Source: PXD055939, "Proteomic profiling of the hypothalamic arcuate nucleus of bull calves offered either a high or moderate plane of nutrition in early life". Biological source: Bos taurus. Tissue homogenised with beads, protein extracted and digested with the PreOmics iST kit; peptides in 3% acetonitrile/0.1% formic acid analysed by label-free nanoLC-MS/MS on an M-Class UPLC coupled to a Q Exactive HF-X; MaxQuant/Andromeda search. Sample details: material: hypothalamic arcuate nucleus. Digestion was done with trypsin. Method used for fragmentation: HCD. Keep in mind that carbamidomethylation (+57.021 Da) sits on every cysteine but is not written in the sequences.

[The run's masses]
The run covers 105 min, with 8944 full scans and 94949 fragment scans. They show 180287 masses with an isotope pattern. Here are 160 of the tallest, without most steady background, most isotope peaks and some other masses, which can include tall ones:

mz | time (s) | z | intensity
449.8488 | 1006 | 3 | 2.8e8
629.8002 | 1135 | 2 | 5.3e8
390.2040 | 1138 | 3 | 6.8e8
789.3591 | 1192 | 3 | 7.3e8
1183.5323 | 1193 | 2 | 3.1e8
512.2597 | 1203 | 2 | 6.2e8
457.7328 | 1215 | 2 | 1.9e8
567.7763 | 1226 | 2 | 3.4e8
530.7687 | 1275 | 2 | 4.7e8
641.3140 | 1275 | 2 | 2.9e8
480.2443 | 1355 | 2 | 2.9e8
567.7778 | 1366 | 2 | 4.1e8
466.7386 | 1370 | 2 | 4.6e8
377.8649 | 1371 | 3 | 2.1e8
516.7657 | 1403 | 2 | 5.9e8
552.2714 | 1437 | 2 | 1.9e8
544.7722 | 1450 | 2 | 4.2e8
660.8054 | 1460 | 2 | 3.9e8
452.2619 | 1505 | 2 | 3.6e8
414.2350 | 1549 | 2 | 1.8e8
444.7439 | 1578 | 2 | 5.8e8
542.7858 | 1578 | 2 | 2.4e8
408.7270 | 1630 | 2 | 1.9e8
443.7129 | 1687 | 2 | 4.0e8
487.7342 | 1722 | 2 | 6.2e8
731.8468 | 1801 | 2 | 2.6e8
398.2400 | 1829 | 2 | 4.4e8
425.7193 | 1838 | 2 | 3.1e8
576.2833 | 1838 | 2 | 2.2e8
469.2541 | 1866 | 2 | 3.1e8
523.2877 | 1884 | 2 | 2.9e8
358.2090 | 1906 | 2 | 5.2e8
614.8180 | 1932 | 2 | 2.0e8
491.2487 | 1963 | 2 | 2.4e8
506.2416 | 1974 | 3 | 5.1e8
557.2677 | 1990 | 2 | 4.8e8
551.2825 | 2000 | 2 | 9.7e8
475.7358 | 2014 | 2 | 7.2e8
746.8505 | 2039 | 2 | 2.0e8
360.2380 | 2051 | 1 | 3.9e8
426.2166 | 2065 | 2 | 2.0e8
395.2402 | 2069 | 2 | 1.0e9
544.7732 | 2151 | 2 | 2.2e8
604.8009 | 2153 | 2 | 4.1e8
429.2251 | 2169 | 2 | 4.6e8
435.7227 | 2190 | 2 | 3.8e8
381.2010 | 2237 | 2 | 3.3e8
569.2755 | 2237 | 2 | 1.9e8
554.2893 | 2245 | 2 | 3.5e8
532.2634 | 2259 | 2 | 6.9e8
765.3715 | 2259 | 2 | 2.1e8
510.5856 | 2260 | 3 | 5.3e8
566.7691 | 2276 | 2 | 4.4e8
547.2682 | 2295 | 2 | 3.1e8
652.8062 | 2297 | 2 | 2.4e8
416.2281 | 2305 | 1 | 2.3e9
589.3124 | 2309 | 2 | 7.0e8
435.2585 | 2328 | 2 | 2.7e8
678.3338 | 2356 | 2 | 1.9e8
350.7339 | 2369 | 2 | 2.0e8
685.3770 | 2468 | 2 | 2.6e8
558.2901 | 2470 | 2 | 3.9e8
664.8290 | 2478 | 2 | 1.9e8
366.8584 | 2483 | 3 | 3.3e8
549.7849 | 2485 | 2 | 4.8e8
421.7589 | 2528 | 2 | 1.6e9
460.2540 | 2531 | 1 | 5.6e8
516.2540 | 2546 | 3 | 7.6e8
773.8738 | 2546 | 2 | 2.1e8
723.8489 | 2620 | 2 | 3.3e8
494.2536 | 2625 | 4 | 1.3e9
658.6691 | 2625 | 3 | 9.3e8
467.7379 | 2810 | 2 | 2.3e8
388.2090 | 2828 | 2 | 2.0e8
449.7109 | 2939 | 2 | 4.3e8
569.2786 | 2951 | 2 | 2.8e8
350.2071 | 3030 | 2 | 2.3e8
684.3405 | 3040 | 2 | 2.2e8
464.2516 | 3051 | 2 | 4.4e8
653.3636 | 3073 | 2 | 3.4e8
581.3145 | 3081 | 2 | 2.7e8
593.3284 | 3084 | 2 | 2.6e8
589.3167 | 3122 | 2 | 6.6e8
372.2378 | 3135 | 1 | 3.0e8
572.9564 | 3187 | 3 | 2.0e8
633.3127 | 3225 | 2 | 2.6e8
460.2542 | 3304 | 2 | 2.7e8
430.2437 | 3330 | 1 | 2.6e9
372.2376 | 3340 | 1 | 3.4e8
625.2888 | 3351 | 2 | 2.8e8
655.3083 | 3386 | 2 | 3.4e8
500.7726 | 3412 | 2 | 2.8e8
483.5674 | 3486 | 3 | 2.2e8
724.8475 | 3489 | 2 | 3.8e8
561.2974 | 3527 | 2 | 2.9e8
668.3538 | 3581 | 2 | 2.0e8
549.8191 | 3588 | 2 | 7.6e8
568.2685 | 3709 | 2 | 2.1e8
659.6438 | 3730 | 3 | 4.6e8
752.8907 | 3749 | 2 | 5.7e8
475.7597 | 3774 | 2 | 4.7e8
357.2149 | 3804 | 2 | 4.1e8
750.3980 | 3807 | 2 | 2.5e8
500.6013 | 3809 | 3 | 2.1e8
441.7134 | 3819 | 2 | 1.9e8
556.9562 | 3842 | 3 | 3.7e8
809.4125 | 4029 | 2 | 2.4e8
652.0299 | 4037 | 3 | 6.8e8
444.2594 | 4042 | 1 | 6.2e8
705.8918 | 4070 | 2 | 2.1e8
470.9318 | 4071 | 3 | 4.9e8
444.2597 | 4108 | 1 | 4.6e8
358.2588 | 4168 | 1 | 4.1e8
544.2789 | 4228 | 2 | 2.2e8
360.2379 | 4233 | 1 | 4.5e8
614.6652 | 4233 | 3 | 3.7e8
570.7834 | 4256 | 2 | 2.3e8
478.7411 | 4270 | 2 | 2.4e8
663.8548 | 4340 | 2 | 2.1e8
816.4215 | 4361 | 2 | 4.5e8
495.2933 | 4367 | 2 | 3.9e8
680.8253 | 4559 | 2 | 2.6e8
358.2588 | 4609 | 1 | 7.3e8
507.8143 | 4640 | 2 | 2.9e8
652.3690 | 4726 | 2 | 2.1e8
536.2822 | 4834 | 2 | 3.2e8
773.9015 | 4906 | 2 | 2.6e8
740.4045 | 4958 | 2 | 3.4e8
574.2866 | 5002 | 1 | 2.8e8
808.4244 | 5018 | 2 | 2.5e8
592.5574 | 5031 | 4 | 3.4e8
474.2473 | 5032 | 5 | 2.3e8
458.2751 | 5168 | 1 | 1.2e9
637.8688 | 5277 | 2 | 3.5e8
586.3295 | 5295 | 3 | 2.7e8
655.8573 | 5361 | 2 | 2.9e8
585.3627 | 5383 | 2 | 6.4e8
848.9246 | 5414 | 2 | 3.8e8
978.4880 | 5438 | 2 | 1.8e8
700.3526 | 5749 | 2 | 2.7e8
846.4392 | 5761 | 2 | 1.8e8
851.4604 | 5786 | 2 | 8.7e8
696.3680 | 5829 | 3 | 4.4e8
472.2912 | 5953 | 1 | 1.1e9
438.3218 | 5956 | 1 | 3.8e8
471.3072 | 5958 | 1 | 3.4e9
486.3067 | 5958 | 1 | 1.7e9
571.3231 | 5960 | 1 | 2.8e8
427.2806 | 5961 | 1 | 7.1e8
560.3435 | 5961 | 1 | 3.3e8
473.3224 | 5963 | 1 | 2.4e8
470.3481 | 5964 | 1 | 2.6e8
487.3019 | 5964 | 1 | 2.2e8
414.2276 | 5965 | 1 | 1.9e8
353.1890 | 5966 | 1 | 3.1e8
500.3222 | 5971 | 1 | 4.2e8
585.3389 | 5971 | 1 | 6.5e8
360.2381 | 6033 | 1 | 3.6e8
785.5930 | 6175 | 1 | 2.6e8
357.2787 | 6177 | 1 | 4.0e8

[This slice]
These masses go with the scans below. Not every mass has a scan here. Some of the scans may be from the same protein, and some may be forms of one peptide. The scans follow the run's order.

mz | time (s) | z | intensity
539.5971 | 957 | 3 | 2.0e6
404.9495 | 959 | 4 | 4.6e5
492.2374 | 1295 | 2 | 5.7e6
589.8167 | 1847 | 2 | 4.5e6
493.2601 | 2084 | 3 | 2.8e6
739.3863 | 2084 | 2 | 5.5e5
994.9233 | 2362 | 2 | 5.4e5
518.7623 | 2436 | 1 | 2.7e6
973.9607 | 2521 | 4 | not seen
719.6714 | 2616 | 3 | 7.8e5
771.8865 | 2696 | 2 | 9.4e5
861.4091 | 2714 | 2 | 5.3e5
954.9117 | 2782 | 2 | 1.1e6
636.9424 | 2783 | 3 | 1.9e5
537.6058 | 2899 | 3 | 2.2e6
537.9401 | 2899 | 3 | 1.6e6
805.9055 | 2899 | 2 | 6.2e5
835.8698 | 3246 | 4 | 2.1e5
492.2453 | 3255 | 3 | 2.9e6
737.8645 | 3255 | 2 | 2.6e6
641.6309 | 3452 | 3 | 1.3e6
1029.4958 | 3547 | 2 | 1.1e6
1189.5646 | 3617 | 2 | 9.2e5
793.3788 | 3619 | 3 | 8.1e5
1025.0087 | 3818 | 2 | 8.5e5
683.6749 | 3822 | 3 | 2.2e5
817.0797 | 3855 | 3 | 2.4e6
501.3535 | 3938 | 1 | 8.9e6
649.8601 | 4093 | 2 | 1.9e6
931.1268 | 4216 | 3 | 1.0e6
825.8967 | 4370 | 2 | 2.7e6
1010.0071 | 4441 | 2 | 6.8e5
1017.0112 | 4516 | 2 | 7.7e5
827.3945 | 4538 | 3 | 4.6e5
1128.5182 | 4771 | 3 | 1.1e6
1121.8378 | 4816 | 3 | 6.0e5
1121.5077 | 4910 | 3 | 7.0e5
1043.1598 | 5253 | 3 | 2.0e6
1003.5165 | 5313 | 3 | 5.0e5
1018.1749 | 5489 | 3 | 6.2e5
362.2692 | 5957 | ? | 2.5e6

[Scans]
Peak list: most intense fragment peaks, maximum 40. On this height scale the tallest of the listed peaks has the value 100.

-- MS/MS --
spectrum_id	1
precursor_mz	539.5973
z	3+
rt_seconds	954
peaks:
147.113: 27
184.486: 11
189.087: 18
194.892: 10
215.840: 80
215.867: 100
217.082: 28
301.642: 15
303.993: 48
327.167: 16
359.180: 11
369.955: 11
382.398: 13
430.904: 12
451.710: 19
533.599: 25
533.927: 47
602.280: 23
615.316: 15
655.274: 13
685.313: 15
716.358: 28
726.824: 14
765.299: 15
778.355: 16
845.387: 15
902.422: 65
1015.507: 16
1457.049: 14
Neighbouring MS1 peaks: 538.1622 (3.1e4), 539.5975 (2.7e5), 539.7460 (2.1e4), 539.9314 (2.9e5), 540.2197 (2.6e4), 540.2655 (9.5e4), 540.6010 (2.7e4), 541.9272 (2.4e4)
Matches:
1. KSEEQIGETHETTK | 0.99
Protein: Ankyrin 2 (ANK2, A0AAA9T728)
Annotation:
147.113,y1
189.087,int. SE-CO
217.082,int. SE
301.642,b5++
327.167,b3-H2O
451.710,y8++
533.599,prec-H2O+++
533.927,prec-NH3+++
602.280,b5
615.316,y5
685.313,b12++
716.358,y6
726.824,b13-H2O++
845.387,y7
902.422,y8
1015.507,y9

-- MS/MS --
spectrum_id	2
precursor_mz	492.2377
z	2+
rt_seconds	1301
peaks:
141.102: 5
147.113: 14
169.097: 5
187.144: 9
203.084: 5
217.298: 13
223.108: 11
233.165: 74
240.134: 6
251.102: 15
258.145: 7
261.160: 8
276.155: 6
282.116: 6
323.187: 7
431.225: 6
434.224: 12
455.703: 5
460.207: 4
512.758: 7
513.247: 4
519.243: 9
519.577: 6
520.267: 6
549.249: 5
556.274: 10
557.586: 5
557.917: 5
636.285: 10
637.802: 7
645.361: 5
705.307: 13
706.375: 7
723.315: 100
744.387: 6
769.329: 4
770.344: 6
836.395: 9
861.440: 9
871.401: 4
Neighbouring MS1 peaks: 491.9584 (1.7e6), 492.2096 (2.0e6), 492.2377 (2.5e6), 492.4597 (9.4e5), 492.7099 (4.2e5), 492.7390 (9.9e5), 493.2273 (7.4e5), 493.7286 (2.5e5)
Matches:
1. FISSDGTEK | 0.99
Protein: Ankyrin 2 (ANK2, A0AAA9T728)
Annotation:
147.113,y1
233.165,a2
258.145,y2-H2O
261.160,b2
276.155,y2
434.224,y4
549.249,y5
636.285,y6
705.307,y7-H2O
723.315,y7
836.395,y8

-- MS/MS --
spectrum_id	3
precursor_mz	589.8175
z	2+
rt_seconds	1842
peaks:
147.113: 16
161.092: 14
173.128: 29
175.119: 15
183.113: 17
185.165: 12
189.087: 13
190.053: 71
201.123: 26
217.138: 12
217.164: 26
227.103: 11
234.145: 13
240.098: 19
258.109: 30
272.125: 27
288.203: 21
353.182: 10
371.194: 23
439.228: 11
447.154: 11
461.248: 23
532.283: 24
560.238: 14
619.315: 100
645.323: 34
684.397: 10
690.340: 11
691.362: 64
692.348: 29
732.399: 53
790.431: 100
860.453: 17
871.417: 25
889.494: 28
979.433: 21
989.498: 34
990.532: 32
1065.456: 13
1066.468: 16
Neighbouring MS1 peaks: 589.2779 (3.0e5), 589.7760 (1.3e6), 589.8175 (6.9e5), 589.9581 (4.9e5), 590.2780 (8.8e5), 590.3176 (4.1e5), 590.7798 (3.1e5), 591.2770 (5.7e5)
Matches:
1. TSTVVSEQISK | 0.99
Protein: Ankyrin 2 (ANK2, A0AAA9T728)
Annotation:
147.113,y1
161.092,a2
189.087,b2
234.145,y2
272.125,b3-H2O
371.194,b4-H2O
691.362,y6
790.431,y7
889.494,y8

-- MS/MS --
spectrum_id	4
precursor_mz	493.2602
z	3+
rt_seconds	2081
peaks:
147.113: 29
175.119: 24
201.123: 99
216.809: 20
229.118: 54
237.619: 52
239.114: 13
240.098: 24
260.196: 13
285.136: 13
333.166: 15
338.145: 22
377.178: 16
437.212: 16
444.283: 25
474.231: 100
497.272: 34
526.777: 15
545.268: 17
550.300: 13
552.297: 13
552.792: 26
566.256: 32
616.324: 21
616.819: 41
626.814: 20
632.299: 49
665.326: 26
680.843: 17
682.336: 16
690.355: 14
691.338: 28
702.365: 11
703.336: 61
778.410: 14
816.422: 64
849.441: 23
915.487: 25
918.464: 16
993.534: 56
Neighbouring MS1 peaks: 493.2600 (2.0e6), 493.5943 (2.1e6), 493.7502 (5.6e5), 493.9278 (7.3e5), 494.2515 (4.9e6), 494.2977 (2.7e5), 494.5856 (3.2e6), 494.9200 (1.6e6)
Matches:
1. VEQQPSHLDSPLK | 0.90
Protein: Ankyrin 2 (ANK2, A0AAA9T728)
Annotation:
147.113,y1
201.123,a2
229.118,b2
260.196,y2
444.283,y4
497.272,y9++
552.297,y10-H2O++
552.792,y10-NH3++
616.324,y11-H2O++
616.819,y11-NH3++
680.843,y12-H2O++
993.534,y9

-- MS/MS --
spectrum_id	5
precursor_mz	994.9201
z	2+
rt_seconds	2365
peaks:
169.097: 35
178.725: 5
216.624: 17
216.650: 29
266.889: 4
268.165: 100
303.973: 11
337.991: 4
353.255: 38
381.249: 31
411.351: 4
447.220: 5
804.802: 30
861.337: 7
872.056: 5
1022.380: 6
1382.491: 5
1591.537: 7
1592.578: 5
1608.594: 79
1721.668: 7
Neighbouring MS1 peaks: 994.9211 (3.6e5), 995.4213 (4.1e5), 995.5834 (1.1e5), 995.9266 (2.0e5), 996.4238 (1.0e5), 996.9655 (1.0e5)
Matches:
1. PAVIPECAEEDDSENGEK | 0.90
Protein: Ankyrin 2 (ANK2, A0AAA9T728)
Annotation:
169.097,b2
268.165,b3
353.255,a4
381.249,b4
447.220,y4
804.802,y14++
861.337,y15++
1022.380,y9
1382.491,y12
1608.594,y14
1721.668,y15

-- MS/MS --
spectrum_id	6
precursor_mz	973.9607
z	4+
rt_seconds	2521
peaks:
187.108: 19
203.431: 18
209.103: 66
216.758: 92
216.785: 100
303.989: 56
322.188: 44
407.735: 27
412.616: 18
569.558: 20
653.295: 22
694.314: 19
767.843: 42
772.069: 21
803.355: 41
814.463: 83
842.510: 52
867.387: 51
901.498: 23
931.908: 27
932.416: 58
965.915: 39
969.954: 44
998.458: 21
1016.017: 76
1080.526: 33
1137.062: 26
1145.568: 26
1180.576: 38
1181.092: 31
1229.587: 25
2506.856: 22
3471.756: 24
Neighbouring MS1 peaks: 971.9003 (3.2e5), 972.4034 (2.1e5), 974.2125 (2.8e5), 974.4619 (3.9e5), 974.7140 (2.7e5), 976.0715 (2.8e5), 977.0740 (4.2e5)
Matches:
1. AHISPSHETQTDTEAQESTATKPSGEAEASPLSEAAVK | 0.60
Protein: Ankyrin 2 (ANK2, A0AAA9T728), if the peptide is right
Annotation:
209.103,b2
322.188,b3
407.735,y8++
694.314,b13-H2O++
767.843,b14++
803.355,b15++
814.463,y8
867.387,b16++
901.498,y9
931.908,b17++
932.416,b17++ M+1
1016.017,y21++
1080.526,y22++

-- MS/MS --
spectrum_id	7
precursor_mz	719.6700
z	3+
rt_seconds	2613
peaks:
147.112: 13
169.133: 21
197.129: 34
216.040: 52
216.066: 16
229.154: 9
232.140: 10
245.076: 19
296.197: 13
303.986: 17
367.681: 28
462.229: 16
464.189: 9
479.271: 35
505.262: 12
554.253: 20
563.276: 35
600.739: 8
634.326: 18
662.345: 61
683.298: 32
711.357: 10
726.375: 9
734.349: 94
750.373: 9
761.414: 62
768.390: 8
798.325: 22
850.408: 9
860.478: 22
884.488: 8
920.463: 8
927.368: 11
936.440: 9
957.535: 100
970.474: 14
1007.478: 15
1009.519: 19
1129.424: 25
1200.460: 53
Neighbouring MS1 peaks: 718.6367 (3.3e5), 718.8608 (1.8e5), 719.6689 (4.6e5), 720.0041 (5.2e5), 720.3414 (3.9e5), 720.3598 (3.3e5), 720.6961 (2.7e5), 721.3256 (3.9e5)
Matches:
1. HTESVEDESDAPVVVTTEGR | 0.99
Protein: Ankyrin 2 (ANK2, A0AAA9T728)
Annotation:
169.133,int. PV-CO
197.129,int. PV
232.140,y2
245.076,int. ED
296.197,int. PVV
462.229,y4
464.189,b8++
479.271,y9++
554.253,b5
563.276,y5
600.739,b11++
662.345,y6
683.298,b6
761.414,y7
798.325,b7
860.478,y8
927.368,b8
957.535,y9
1129.424,b10
1200.460,b11

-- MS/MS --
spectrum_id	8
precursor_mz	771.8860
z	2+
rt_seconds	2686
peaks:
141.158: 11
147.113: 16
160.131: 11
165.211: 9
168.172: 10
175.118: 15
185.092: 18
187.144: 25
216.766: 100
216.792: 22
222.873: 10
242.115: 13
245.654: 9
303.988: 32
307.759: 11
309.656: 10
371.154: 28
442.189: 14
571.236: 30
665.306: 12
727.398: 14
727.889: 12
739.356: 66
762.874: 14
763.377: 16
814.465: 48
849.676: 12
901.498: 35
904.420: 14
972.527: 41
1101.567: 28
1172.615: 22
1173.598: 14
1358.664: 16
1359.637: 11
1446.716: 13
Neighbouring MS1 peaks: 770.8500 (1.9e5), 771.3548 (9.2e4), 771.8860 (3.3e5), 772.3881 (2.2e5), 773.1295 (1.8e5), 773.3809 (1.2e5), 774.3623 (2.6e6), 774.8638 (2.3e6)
Matches:
1. PSGEAEASPLSEAAVK | 0.99
Protein: Ankyrin 2 (ANK2, A0AAA9T728)
Annotation:
147.113,y1
185.092,b2
242.115,b3
371.154,b4
442.189,b5
571.236,b6
762.874,prec-H2O++
763.377,prec-NH3++
814.465,y8
901.498,y9
972.527,y10
1101.567,y11
1172.615,y12
1358.664,y14

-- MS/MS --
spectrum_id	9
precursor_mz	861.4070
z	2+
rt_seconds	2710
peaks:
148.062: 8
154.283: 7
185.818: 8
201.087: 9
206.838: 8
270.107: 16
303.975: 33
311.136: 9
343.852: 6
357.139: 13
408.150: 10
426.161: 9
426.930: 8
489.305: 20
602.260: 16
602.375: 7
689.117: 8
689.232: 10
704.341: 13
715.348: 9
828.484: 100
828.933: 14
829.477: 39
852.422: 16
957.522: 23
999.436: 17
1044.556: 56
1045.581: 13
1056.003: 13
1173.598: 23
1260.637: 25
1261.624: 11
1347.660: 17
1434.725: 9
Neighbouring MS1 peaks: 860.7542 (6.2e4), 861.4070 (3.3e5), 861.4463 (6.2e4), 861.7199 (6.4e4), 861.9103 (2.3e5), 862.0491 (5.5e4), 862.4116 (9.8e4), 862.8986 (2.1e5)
Matches:
1. EASSSSESEPELTQLK | 0.99
Protein: Ankyrin 2 (ANK2, A0AAA9T728)
Annotation:
201.087,b2
270.107,b3-H2O
357.139,b4-H2O
489.305,y4
828.484,y7
957.522,y8
1044.556,y9
1173.598,y10
1260.637,y11
1347.660,y12

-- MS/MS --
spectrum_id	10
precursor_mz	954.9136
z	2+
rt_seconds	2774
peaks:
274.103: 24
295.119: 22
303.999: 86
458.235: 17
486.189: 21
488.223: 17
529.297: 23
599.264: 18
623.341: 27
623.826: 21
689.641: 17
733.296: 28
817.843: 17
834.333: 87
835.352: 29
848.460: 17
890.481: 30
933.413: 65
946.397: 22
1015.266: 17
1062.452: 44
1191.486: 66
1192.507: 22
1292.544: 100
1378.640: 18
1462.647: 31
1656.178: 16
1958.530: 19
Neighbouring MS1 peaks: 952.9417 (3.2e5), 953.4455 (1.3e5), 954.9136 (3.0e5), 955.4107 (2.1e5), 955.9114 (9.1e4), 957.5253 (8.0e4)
Matches:
1. ETSEGLTEEVTCDEGPR | 0.99
Protein: Ankyrin 2 (ANK2, A0AAA9T728)
Annotation:
274.103,int. SEG
458.235,y4
486.189,b5-H2O
599.264,b6-H2O
733.296,y6
834.333,y7
933.413,y8
946.397,prec-NH3++
1062.452,y9
1191.486,y10
1292.544,y11
1462.647,y13

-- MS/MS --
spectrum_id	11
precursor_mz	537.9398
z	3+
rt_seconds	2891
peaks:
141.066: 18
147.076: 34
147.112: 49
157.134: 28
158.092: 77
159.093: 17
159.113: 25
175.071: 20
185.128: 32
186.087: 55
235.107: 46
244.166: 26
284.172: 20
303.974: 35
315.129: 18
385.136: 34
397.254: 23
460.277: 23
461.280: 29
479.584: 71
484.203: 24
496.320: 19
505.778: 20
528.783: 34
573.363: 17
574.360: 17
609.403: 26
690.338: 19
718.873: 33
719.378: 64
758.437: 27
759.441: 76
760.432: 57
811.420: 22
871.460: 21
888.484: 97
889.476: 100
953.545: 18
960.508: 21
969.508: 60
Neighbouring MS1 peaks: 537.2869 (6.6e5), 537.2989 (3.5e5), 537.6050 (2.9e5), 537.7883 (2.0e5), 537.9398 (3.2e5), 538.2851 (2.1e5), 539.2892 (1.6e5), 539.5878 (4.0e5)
Matches:
1. SSPGDDVSEQLVIHK at M+1 | 0.99
Protein: Ankyrin 2 (ANK2, A0AAA9T728)
Annotation:
147.076,a2
147.112,y1
175.071,b2
284.172,y2
397.254,y3
479.584,y13+++
496.320,y4
609.403,y5
718.873,y13++
719.378,y13++ M+1
953.545,y8

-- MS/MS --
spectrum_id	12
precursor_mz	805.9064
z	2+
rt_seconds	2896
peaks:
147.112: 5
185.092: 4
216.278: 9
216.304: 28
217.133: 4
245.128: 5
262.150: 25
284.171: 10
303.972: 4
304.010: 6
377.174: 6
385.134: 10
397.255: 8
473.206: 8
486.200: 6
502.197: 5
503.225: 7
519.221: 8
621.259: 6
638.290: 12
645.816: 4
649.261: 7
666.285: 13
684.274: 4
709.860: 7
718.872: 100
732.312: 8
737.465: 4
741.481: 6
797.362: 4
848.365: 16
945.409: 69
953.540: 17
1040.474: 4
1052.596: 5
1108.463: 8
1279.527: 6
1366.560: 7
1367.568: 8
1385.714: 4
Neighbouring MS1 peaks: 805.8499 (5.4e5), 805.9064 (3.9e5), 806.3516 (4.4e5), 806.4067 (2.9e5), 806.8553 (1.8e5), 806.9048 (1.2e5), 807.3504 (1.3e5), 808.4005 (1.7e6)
Matches:
1. SSPGDDVSEQLVIHK | 0.99
Protein: Ankyrin 2 (ANK2, A0AAA9T728)
Annotation:
147.112,y1
284.171,y2
385.134,int. PGDD
397.255,y3
709.860,y13-H2O++
718.872,y13++
737.465,y6
953.540,y8
Another precursor seems to contribute: FPSGNYPPCVDDSR (2+), giving b2 245.128, y2 262.150, b5 503.225, b6 666.285, y8 945.409, y9 1108.463, y11 1279.527, y12 1366.560

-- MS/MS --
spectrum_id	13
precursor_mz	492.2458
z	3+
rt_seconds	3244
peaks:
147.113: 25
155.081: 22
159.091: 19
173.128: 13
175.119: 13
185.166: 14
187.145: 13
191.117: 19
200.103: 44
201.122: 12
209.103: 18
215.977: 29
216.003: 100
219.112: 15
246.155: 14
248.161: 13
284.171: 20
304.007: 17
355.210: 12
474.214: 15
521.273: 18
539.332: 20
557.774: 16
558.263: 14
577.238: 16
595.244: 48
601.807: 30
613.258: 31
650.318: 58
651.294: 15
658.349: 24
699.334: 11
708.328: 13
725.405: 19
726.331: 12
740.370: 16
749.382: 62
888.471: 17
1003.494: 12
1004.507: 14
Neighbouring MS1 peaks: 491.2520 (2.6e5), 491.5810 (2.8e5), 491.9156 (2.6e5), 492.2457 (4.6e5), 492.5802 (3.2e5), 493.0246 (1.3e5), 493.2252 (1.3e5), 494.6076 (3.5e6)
Matches:
1. HATDTSLVECLTK | 0.99
Protein: Ankyrin 2 (ANK2, A0AAA9T728)
Annotation:
147.113,y1
209.103,b2
248.161,y2
521.273,y4
595.244,b6-H2O
613.258,b6
650.318,y5
708.328,b7-H2O
749.382,y6
Another precursor seems to contribute: AGAAAQDYWALAHK (3+), giving b3 200.103, y2 284.171, y3 355.210, y5 539.332, y6 725.405, y7 888.471, y8 1003.494

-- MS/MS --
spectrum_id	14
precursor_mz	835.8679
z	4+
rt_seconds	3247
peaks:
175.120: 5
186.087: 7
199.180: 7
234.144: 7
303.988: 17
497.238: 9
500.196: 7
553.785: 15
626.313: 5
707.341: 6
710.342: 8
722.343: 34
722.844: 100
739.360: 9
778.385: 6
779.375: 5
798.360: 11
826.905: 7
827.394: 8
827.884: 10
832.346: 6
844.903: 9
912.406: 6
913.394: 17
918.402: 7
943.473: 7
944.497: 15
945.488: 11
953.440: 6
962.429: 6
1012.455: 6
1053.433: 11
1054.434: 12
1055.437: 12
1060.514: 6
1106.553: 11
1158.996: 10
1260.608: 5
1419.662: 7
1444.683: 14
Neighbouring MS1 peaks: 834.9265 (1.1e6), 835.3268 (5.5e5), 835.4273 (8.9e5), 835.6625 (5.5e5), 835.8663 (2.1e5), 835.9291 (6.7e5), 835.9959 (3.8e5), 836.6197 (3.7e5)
Matches:
1. SRLPEDSHALPTDGPDM[+15.9949]SYDDLNGDTYQSK | 0.90
Protein: Ankyrin 2 (ANK2, A0AAA9T728)
Annotation:
234.144,y2
497.238,b9++
553.785,b10++
626.313,y5
710.342,b13++
778.385,b15-H2O++
798.360,y7
844.903,b16++
912.406,y8
918.402,b17++
1106.553,b10
1419.662,b13

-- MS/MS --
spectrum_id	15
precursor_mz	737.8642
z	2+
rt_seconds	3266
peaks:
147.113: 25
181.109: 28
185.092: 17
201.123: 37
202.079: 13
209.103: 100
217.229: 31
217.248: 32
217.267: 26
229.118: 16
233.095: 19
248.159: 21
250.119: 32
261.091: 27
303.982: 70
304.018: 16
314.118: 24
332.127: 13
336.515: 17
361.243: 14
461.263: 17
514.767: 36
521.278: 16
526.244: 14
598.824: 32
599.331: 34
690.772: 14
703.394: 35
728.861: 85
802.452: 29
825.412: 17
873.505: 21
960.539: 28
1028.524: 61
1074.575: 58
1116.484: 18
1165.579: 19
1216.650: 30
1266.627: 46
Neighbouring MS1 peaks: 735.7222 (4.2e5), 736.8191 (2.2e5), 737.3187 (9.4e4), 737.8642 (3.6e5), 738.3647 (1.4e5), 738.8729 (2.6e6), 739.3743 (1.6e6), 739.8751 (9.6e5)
The same neutral mass as scan 13, in a different charge state and at about the same time. Shared peaks include scan 13's b2, y1, y2 and y4.
Matches:
1. HATDTSLVECLTK | 0.99
Protein: Ankyrin 2 (ANK2, A0AAA9T728)
Annotation:
147.113,y1
181.109,a2
209.103,b2
248.159,y2
361.243,y3
521.278,y4
728.861,prec-H2O++
825.412,b8
1165.579,y10
1266.627,y11

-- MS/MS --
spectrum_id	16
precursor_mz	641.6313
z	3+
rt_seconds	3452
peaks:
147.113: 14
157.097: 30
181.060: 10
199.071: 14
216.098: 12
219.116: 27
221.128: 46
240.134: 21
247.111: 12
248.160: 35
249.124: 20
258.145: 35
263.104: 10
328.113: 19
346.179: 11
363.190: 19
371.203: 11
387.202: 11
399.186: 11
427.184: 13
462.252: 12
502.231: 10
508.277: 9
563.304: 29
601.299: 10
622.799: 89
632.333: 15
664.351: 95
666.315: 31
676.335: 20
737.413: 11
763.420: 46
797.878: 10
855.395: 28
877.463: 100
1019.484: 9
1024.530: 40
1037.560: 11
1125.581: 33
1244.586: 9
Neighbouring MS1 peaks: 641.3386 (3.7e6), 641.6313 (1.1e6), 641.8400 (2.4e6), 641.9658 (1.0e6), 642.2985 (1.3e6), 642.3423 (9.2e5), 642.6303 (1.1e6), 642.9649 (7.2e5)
Matches:
1. ESEVFSPGADESFAVSHK | 0.90
Protein: Ankyrin 2 (ANK2, A0AAA9T728)
Annotation:
147.113,y1
199.071,b2-H2O
240.134,int. AVS-H2O
258.145,int. AVS
328.113,b3-H2O
371.203,y3
427.184,b4-H2O
622.799,y12++
666.315,y13++
1019.484,y9
1244.586,y12

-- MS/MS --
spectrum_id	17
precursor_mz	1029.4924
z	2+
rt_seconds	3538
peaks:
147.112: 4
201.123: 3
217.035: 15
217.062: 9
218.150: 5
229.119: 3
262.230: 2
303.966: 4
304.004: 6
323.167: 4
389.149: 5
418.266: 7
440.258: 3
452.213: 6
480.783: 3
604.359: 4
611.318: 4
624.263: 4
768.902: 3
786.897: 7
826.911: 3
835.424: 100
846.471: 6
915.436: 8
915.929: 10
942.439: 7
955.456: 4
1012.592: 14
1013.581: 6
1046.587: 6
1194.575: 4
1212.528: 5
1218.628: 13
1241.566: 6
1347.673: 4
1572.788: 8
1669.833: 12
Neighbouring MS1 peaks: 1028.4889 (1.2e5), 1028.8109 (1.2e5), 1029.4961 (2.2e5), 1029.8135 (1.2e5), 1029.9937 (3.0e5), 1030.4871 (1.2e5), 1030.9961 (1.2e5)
Matches:
1. DICPPQEGDSLGGQSVSLAK | 0.99
Protein: Ankyrin 2 (ANK2, A0AAA9T728)
Annotation:
147.112,y1
201.123,a2
218.150,y2
229.119,b2
389.149,b3
418.266,y4
452.213,int. PPQE
604.359,y6
624.263,int. PPQEGD
786.897,y16++
826.911,y17-NH3++
835.424,y17++
846.471,y9
915.436,y18++
1046.587,y11
1212.528,b11
1218.628,y13
1347.673,y14
1572.788,y16
1669.833,y17

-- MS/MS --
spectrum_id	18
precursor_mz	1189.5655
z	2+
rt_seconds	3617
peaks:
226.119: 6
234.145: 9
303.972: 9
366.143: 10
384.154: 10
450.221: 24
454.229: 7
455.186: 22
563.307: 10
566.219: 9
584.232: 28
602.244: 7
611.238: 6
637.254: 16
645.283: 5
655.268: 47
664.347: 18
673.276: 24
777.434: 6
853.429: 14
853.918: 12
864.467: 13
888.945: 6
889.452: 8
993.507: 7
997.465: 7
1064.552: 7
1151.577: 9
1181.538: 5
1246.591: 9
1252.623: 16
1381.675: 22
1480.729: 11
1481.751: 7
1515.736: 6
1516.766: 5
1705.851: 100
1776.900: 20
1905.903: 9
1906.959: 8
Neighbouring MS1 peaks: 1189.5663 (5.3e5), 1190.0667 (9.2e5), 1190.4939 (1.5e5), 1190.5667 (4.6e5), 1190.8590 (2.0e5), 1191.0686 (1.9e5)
Matches:
1. EGGTGAEAPQVETSAESLTLSESK | 0.99
Protein: Ankyrin 2 (ANK2, A0AAA9T728)
Annotation:
226.119,int. PQ
234.145,y2
384.154,b5-H2O
450.221,y4
454.229,int. PQVE
455.186,b6-H2O
563.307,y5
584.232,b7-H2O
602.244,b7
645.283,a8
655.268,b8-H2O
664.347,y6
673.276,b8
777.434,y7
853.429,y16++
864.467,y8
888.945,y17++
889.452,y17++ M+1
993.507,y9
997.465,b11
1064.552,y10
1151.577,y11
1252.623,y12
1381.675,y13
1480.729,y14
1705.851,y16
1776.900,y17
1905.903,y18

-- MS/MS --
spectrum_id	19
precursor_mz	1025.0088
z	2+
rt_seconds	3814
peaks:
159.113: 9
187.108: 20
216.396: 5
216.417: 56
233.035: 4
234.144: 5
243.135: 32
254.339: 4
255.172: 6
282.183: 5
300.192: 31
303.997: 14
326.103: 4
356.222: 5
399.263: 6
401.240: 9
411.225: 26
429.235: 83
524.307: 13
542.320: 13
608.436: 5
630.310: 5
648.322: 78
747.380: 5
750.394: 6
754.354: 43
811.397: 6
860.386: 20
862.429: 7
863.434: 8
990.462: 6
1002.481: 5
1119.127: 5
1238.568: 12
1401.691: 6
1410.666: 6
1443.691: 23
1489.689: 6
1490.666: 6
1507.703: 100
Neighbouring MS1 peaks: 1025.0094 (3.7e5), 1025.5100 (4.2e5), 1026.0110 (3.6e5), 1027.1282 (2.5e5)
Matches:
1. SVIEIPTATM[+15.9949]ENVPSTESK | 0.99
Protein: Ankyrin 2 (ANK2, A0AAA9T728)
Annotation:
159.113,a2
187.108,b2
234.144,y2
243.135,int. IE
282.183,b3-H2O
300.192,b3
401.240,a4
411.225,b4-H2O
429.235,b4
524.307,b5-H2O
542.320,b5
630.310,y6-H2O
648.322,y6
747.380,y7
754.354,y14++
990.462,y9
1238.568,y11
1401.691,b13
1410.666,y13
1443.691,y14-CH4SO
1489.689,y14-H2O
1490.666,y14-NH3
1507.703,y14

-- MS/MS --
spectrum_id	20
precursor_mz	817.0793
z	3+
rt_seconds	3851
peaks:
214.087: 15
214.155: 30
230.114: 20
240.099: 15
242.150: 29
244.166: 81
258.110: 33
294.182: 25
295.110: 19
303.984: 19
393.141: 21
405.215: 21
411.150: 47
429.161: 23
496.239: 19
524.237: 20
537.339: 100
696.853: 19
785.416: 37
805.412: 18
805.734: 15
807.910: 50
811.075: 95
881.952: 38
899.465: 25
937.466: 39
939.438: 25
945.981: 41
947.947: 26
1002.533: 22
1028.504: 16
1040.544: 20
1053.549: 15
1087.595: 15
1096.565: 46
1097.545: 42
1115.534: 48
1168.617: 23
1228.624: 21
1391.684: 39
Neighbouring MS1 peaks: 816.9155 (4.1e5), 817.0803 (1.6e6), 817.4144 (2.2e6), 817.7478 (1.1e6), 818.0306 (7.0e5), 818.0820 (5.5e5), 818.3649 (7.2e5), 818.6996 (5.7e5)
Matches:
1. QESTLQEIQSHGASSSLEPPVPK | 0.90
Protein: Ankyrin 2 (ANK2, A0AAA9T728)
Annotation:
230.114,a2
240.099,b2-H2O
244.166,y2
258.110,b2
294.182,int. PPV
429.161,b4-NH3
537.339,y5
696.853,y14++
811.075,prec-H2O+++
881.952,y17++
937.466,y18-NH3++
945.981,y18++
947.947,b18-H2O++
1002.533,y19++
1040.544,y10
1096.565,y21++
1168.617,y12
Another precursor seems to contribute: QIYLSENPEEIAAR (2+), giving b2 242.150, b3 405.215, y7 785.416, y9 1028.504, y10 1115.534, y11 1228.624, y12 1391.684

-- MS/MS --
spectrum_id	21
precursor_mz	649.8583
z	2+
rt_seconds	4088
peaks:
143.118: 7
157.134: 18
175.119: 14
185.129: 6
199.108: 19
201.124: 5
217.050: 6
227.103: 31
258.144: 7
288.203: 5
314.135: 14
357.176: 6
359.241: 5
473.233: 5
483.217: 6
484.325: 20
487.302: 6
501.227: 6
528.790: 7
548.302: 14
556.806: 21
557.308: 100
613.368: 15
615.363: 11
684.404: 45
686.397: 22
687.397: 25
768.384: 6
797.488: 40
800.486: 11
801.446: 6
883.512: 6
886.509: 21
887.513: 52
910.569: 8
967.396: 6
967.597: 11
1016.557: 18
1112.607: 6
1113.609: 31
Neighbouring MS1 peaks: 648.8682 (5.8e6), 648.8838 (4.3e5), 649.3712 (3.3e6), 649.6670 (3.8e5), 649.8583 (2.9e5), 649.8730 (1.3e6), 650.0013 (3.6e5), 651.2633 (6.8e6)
Matches:
1. GADSGLLAEPVIR at M+1 | 0.99
Protein: Ankyrin 2 (ANK2, A0AAA9T728)
Annotation:
175.119,y1
258.144,int. SGL
288.203,y2
473.233,a6
483.217,b6-H2O
484.325,y4
501.227,b6
613.368,y5
684.404,y6
797.488,y7
910.569,y8
967.597,y9

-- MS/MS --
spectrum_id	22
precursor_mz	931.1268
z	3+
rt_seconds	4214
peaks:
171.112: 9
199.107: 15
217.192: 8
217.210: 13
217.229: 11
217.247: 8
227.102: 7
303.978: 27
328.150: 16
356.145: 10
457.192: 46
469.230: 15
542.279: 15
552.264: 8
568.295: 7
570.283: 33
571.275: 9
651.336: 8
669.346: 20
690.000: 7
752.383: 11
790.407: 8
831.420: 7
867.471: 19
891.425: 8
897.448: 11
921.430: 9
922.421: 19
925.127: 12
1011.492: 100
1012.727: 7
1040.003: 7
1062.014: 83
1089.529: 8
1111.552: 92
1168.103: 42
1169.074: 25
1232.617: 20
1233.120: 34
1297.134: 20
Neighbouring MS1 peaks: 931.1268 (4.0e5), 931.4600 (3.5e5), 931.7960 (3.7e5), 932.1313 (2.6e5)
Matches:
1. TPEEIVTPSEEERLYLQTPTSSER | 0.90
Protein: Ankyrin 2 (ANK2, A0AAA9T728)
Annotation:
171.112,a2
199.107,b2
227.102,int. PE
328.150,b3
356.145,int. PEE
457.192,b4
469.230,int. PEEI
542.279,a5
552.264,b5-H2O
568.295,int. PEEIV
570.283,b5
651.336,b6-H2O
669.346,b6
752.383,b7-H2O
790.407,y13++
897.448,y23+++
925.127,prec-H2O+++
1011.492,y17++
1062.014,y18++
1111.552,y19++
1168.103,y20++
1232.617,y21++
1233.120,y21++ M+1
1297.134,y22++

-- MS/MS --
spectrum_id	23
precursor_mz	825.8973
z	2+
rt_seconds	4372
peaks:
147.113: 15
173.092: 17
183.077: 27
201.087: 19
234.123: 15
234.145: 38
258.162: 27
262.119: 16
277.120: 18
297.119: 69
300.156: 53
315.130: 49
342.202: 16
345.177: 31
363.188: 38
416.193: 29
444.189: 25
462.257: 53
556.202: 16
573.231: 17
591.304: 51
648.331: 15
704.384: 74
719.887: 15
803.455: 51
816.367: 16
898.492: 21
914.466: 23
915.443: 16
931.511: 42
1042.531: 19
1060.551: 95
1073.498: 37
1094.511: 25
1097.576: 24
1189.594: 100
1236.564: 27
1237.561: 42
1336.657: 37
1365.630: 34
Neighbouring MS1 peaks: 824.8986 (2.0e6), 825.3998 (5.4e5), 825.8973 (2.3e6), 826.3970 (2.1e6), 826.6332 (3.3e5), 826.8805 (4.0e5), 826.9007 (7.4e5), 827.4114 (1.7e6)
Matches:
1. EANFEEQVLEVESK | 0.99
Protein: Ankyrin 2 (ANK2, A0AAA9T728)
Annotation:
147.113,y1
173.092,a2
183.077,b2-H2O
201.087,b2
234.123,int. NF-CO
234.145,y2
262.119,int. NF
277.120,int. FE
297.119,b3-H2O
315.130,b3
342.202,int. VLE
345.177,y3-H2O
363.188,y3
444.189,b4-H2O
462.257,y4
573.231,b5-H2O
591.304,y5
704.384,y6
803.455,y7
931.511,y8
1060.551,y9
1189.594,y10
1336.657,y11

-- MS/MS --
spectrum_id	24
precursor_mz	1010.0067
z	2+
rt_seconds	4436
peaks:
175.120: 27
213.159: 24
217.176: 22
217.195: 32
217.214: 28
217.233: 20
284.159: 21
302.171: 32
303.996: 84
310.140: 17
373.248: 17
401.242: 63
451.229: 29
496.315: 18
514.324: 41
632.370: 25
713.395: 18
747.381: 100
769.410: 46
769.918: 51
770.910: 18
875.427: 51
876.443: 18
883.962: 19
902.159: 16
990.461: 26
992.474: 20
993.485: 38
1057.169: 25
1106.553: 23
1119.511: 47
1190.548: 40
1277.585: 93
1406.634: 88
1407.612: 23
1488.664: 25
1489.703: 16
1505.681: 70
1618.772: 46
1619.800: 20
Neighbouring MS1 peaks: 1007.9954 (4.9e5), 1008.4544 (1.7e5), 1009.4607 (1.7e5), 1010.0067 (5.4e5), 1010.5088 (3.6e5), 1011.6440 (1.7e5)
Matches:
1. TSLVIVESAEDQPQAFER | 0.99
Protein: Ankyrin 2 (ANK2, A0AAA9T728)
Annotation:
175.120,y1
213.159,int. LV
284.159,b3-H2O
302.171,b3
373.248,a4
401.242,b4
451.229,y3
496.315,b5-H2O
514.324,b5
747.381,y6
875.427,y7
990.461,y8
1119.511,y9
1190.548,y10
1277.585,y11
1406.634,y12
1488.664,y13-NH3
1505.681,y13
1618.772,y14

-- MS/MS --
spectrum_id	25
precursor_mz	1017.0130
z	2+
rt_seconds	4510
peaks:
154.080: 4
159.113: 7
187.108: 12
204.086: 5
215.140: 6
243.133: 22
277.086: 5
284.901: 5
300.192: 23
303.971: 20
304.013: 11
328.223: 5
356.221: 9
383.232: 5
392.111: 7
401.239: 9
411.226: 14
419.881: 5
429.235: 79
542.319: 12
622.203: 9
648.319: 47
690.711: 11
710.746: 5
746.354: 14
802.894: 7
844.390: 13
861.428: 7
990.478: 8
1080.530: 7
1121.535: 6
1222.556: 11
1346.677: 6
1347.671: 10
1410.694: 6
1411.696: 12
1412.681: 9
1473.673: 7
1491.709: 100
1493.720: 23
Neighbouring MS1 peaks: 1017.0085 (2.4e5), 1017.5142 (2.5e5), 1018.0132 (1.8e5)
Compared with scan 19, the neutral mass is about 15.99 Da lighter. The peaks in common include that scan's b2, b3, b4, b5, y6 and y9. Shifted by that mass, divided by the ion's charge: that scan's y11 to 1222.556, y14 to 1491.709, y14++ to 746.354.
Matches:
1. SVIEIPTATMENVPSTESK | 0.99
Protein: Ankyrin 2 (ANK2, A0AAA9T728)
Annotation:
159.113,a2
187.108,b2
215.140,int. IE-CO
243.133,int. IE
300.192,b3
401.239,a4
411.226,b4-H2O
429.235,b4
542.319,b5
648.319,y6
746.354,y14++
802.894,y15++
861.428,y8
990.478,y9
1222.556,y11
1473.673,y14-H2O
1491.709,y14

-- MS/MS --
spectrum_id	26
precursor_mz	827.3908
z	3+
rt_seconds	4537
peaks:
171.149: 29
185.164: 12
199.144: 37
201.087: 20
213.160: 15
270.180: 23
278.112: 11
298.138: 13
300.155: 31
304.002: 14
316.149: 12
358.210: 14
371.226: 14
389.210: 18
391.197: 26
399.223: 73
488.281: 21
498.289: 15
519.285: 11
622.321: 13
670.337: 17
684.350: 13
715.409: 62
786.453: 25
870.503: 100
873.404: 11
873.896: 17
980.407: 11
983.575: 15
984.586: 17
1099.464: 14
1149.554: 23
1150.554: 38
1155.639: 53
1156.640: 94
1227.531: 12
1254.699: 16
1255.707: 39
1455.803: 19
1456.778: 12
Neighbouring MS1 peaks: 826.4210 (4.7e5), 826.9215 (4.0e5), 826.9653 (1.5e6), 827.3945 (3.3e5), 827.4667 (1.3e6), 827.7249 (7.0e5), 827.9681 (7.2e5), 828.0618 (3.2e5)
Matches:
1. LCDGLEYEIGSPSDSAAPVSSGLR | 0.60
Protein: Ankyrin 2 (ANK2, A0AAA9T728), if the peptide is right
Annotation:
358.210,y7++
519.285,y5
622.321,y13++
715.409,y7
786.453,y8
980.407,b8
Another precursor seems to contribute: VVAEVGDIPTALVQNK (2+), giving b2 199.144, b3 270.180, b4 399.223, y4 488.281, y8 870.503, y11 1155.639

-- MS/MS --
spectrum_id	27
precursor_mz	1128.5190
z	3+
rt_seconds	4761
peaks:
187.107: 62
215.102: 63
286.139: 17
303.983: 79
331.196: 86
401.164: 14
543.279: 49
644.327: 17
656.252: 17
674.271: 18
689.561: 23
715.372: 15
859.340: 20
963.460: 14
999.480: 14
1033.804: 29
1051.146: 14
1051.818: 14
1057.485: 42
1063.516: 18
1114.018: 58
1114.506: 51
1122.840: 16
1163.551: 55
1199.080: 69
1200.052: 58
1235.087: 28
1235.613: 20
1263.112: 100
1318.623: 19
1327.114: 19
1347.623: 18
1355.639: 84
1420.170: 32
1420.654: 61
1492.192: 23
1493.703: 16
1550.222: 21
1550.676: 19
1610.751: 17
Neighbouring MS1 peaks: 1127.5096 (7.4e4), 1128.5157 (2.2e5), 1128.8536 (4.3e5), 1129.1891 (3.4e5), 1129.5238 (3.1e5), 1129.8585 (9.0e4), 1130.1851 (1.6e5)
Matches:
1. DVADGSEGQGAAVTEAVESSAEHQLTEATPDPSK | 0.99
Protein: Ankyrin 2 (ANK2, A0AAA9T728)
Annotation:
187.107,a2
215.102,b2
286.139,b3
331.196,y3
401.164,b4
543.279,y5
644.327,y6
656.252,b7-H2O
674.271,b7
715.372,y7
859.340,b9
963.460,y18++
1063.516,y20++
1114.018,y21++
1122.840,prec-NH3+++
1163.551,y22++
1199.080,y23++
1263.112,y25++
1318.623,y26-NH3++
1327.114,y26++
1355.639,y27++
1420.170,y28++
1492.192,y30++
1610.751,y15

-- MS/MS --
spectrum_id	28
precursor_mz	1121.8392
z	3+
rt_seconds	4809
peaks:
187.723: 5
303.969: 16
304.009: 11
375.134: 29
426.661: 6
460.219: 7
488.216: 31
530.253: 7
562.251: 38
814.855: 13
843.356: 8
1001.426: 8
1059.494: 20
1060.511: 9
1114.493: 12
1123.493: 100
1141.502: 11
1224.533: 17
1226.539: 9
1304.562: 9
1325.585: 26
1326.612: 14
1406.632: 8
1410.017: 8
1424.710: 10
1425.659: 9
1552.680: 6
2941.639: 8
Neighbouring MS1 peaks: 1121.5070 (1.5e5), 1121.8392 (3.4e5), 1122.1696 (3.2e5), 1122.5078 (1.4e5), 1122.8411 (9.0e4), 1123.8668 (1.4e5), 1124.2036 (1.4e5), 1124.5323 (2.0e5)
Matches:
1. MQDLPEESALEQQEYFVTTP[+15.9949]GTEMSETQK at M+1 | 0.65
2. MQDLPEESALEQQEYFVTTPGTEM[+15.9949]SETQK at M+1 | 0.25
Same sequence; the site is what is uncertain.
Protein: Ankyrin 2 (ANK2, A0AAA9T728)
Annotation under the best match:
375.134,b3
460.219,a4
488.216,b4
562.251,y10++
843.356,b7
1001.426,b9
1114.493,b10
1123.493,y10
1224.533,y11
1226.539,b11-NH3
1325.585,y12
1406.632,y13-H2O

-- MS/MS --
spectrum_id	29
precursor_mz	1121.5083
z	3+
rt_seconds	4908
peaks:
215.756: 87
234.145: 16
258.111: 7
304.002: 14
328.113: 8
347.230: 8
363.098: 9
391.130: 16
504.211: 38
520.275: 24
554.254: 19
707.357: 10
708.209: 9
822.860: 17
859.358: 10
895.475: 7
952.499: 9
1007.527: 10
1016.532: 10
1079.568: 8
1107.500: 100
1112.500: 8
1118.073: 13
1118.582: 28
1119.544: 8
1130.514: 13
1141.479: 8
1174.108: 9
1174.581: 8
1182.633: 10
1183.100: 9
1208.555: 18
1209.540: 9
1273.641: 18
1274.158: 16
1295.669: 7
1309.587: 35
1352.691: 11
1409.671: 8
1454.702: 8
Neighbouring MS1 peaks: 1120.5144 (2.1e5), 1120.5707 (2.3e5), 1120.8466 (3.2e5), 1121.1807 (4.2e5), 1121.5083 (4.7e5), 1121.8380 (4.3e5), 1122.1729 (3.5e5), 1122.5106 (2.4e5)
Matches:
1. M[+15.9949]QDLPEESALEQQEYFVTTPGTEMSETQK | 0.90
Protein: Ankyrin 2 (ANK2, A0AAA9T728)
Annotation:
391.130,b3
504.211,b4
554.254,y10++
859.358,b7
1107.500,y10
1112.500,b10-H2O
1130.514,b10
1208.555,y11
1309.587,y12

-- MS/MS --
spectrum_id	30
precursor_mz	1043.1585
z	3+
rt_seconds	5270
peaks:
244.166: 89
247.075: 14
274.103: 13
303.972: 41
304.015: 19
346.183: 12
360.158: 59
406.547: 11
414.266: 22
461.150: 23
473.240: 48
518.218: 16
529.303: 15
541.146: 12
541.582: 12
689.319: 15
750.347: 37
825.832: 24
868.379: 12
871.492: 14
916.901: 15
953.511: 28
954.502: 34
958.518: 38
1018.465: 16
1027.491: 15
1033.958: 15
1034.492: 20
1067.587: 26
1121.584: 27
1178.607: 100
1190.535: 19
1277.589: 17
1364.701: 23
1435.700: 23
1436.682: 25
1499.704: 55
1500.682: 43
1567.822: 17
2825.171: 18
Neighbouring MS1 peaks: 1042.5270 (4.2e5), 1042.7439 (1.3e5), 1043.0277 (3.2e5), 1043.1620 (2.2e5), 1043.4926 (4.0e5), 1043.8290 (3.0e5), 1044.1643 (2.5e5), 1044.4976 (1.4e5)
Matches:
1. EDEASDHPPIVSEEDISVGYSTLQDGIPK | 0.90
Protein: Ankyrin 2 (ANK2, A0AAA9T728)
Annotation:
244.166,y2
274.103,int. ASD
414.266,y4
461.150,int. SEED
529.303,y5
825.832,b15++
871.492,y8
916.901,b17-H2O++
958.518,y9
1121.584,y10
1178.607,y11
1190.535,b11
1277.589,b12
1364.701,y13
1499.704,y28++

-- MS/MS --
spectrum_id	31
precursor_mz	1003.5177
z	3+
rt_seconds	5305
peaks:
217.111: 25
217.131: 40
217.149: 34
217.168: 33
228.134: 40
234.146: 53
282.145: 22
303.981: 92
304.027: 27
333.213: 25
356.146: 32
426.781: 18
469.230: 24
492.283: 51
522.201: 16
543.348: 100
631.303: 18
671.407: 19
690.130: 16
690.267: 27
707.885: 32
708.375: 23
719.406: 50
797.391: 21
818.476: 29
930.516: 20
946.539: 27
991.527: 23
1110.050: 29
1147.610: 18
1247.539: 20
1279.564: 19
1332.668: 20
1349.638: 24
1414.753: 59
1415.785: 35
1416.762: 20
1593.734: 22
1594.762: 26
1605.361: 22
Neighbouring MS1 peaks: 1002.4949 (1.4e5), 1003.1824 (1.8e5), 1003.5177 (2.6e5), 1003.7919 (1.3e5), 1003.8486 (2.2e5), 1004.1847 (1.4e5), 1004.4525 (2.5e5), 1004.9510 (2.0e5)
Matches:
1. VQPPSPLPSSIDSNSSPEEIQFQPIVSK at M+1 | 0.90
Protein: Ankyrin 2 (ANK2, A0AAA9T728)
Annotation:
228.134,b2
234.146,y2
282.145,int. PPS
333.213,y3
356.146,int. PEE
469.230,int. PEEI
492.283,int. PPSPL
543.348,y5
671.407,y6
707.885,y12++
719.406,b7
818.476,y7
946.539,y8
1414.753,y12

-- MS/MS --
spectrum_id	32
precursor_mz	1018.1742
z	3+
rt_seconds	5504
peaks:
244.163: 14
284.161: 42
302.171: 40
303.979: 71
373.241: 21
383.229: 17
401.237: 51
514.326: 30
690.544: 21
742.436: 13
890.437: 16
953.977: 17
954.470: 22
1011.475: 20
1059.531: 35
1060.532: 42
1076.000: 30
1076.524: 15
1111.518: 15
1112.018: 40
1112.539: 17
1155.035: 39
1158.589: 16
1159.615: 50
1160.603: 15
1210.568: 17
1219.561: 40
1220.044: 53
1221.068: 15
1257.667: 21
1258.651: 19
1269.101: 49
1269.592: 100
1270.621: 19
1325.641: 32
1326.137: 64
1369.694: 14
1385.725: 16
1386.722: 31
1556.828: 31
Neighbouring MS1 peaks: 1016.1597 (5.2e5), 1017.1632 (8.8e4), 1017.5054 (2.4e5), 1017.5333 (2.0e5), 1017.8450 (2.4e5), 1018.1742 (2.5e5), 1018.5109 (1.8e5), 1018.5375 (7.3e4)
Matches:
1. TSLVIVESAEDQPQAFERLDEEAAFQK at M+2 | 0.90
Protein: Ankyrin 2 (ANK2, A0AAA9T728)
Annotation:
284.161,b3-H2O
302.171,b3
383.229,b4-H2O
401.237,b4
514.326,b5
742.436,b7
953.977,y16++
1011.475,y17++
1076.000,y18++
1111.518,y19++
1112.018,y19++ M+1
1155.035,y20++
1210.568,y21-H2O++
1219.561,y21++
1269.101,y22++
1269.592,y22++ M+1
1270.621,b23-H2O++
1325.641,y23++
1326.137,y23++ M+1
1369.694,b13

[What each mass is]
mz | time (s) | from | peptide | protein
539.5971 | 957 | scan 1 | KSEEQIGETHETTK | ANK2
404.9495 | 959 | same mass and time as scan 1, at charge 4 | KSEEQIGETHETTK | ANK2
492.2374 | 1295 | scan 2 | FISSDGTEK | ANK2
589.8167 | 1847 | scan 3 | TSTVVSEQISK | ANK2
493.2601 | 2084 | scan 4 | VEQQPSHLDSPLK | ANK2
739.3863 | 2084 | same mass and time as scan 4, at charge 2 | VEQQPSHLDSPLK | ANK2
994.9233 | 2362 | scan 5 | PAVIPECAEEDDSENGEK | ANK2
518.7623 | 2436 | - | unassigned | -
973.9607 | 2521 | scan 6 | AHISPSHETQTDTEAQESTATKPSGEAEASPLSEAAVK (uncertain) | ANK2, if the peptide is right
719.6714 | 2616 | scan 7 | HTESVEDESDAPVVVTTEGR | ANK2
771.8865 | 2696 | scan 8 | PSGEAEASPLSEAAVK | ANK2
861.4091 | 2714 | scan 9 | EASSSSESEPELTQLK | ANK2
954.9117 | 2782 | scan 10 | ETSEGLTEEVTCDEGPR | ANK2
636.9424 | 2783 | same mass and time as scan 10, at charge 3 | ETSEGLTEEVTCDEGPR | ANK2
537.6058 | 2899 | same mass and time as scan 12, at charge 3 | SSPGDDVSEQLVIHK | ANK2
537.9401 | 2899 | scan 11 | SSPGDDVSEQLVIHK at M+1 | ANK2
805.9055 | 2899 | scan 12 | SSPGDDVSEQLVIHK | ANK2
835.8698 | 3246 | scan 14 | SRLPEDSHALPTDGPDM[+15.9949]SYDDLNGDTYQSK | ANK2
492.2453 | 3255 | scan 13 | HATDTSLVECLTK | ANK2
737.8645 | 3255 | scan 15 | HATDTSLVECLTK | ANK2
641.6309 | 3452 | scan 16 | ESEVFSPGADESFAVSHK | ANK2
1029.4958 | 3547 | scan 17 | DICPPQEGDSLGGQSVSLAK | ANK2
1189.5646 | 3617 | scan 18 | EGGTGAEAPQVETSAESLTLSESK | ANK2
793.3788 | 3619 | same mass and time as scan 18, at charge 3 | EGGTGAEAPQVETSAESLTLSESK | ANK2
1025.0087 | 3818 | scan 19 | SVIEIPTATM[+15.9949]ENVPSTESK | ANK2
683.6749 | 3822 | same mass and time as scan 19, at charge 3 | SVIEIPTATM[+15.9949]ENVPSTESK | ANK2
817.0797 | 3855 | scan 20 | QESTLQEIQSHGASSSLEPPVPK | ANK2
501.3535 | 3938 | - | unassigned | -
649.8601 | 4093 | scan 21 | GADSGLLAEPVIR at M+1 | ANK2
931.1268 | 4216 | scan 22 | TPEEIVTPSEEERLYLQTPTSSER | ANK2
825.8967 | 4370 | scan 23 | EANFEEQVLEVESK | ANK2
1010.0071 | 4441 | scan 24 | TSLVIVESAEDQPQAFER | ANK2
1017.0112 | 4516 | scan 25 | SVIEIPTATMENVPSTESK | ANK2
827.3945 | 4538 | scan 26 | LCDGLEYEIGSPSDSAAPVSSGLR (uncertain) | ANK2, if the peptide is right
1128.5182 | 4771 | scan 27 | DVADGSEGQGAAVTEAVESSAEHQLTEATPDPSK | ANK2
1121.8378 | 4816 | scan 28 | MQDLPEESALEQQEYFVTTP[+15.9949]GTEMSETQK at M+1 (site uncertain) | ANK2
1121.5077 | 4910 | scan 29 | M[+15.9949]QDLPEESALEQQEYFVTTPGTEMSETQK | ANK2
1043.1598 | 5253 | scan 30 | EDEASDHPPIVSEEDISVGYSTLQDGIPK | ANK2
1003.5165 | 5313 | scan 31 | VQPPSPLPSSIDSNSSPEEIQFQPIVSK at M+1 | ANK2
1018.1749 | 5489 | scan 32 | TSLVIVESAEDQPQAFERLDEEAAFQK at M+2 | ANK2
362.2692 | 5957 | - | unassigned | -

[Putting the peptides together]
- Scans 1, 2, 3, 4, 5, 7, 8, 9, 10, 11, 12, 13, 14, 15, 16, 17, 18, 19, 20, 21, 22, 23, 24, 25, 27, 28, 29, 30, 31 and 32: 26 peptides of Ankyrin 2 (ANK2, A0AAA9T728). These scans cover residues 2301-2314, 2332-2402, 2425-2440, 2467-2484, 2610-2627, 2687-2722, 2724-2764, 2789-2818, 2843-2857, 3030-3077, 3194-3217, 3328-3346, 3402-3414, 3671-3683, 3746-3774, 3801-3829, 3840-3863, 3887-3913 and 3981-3989 of its 4179 residues. Scans 6 and 26 may belong here too.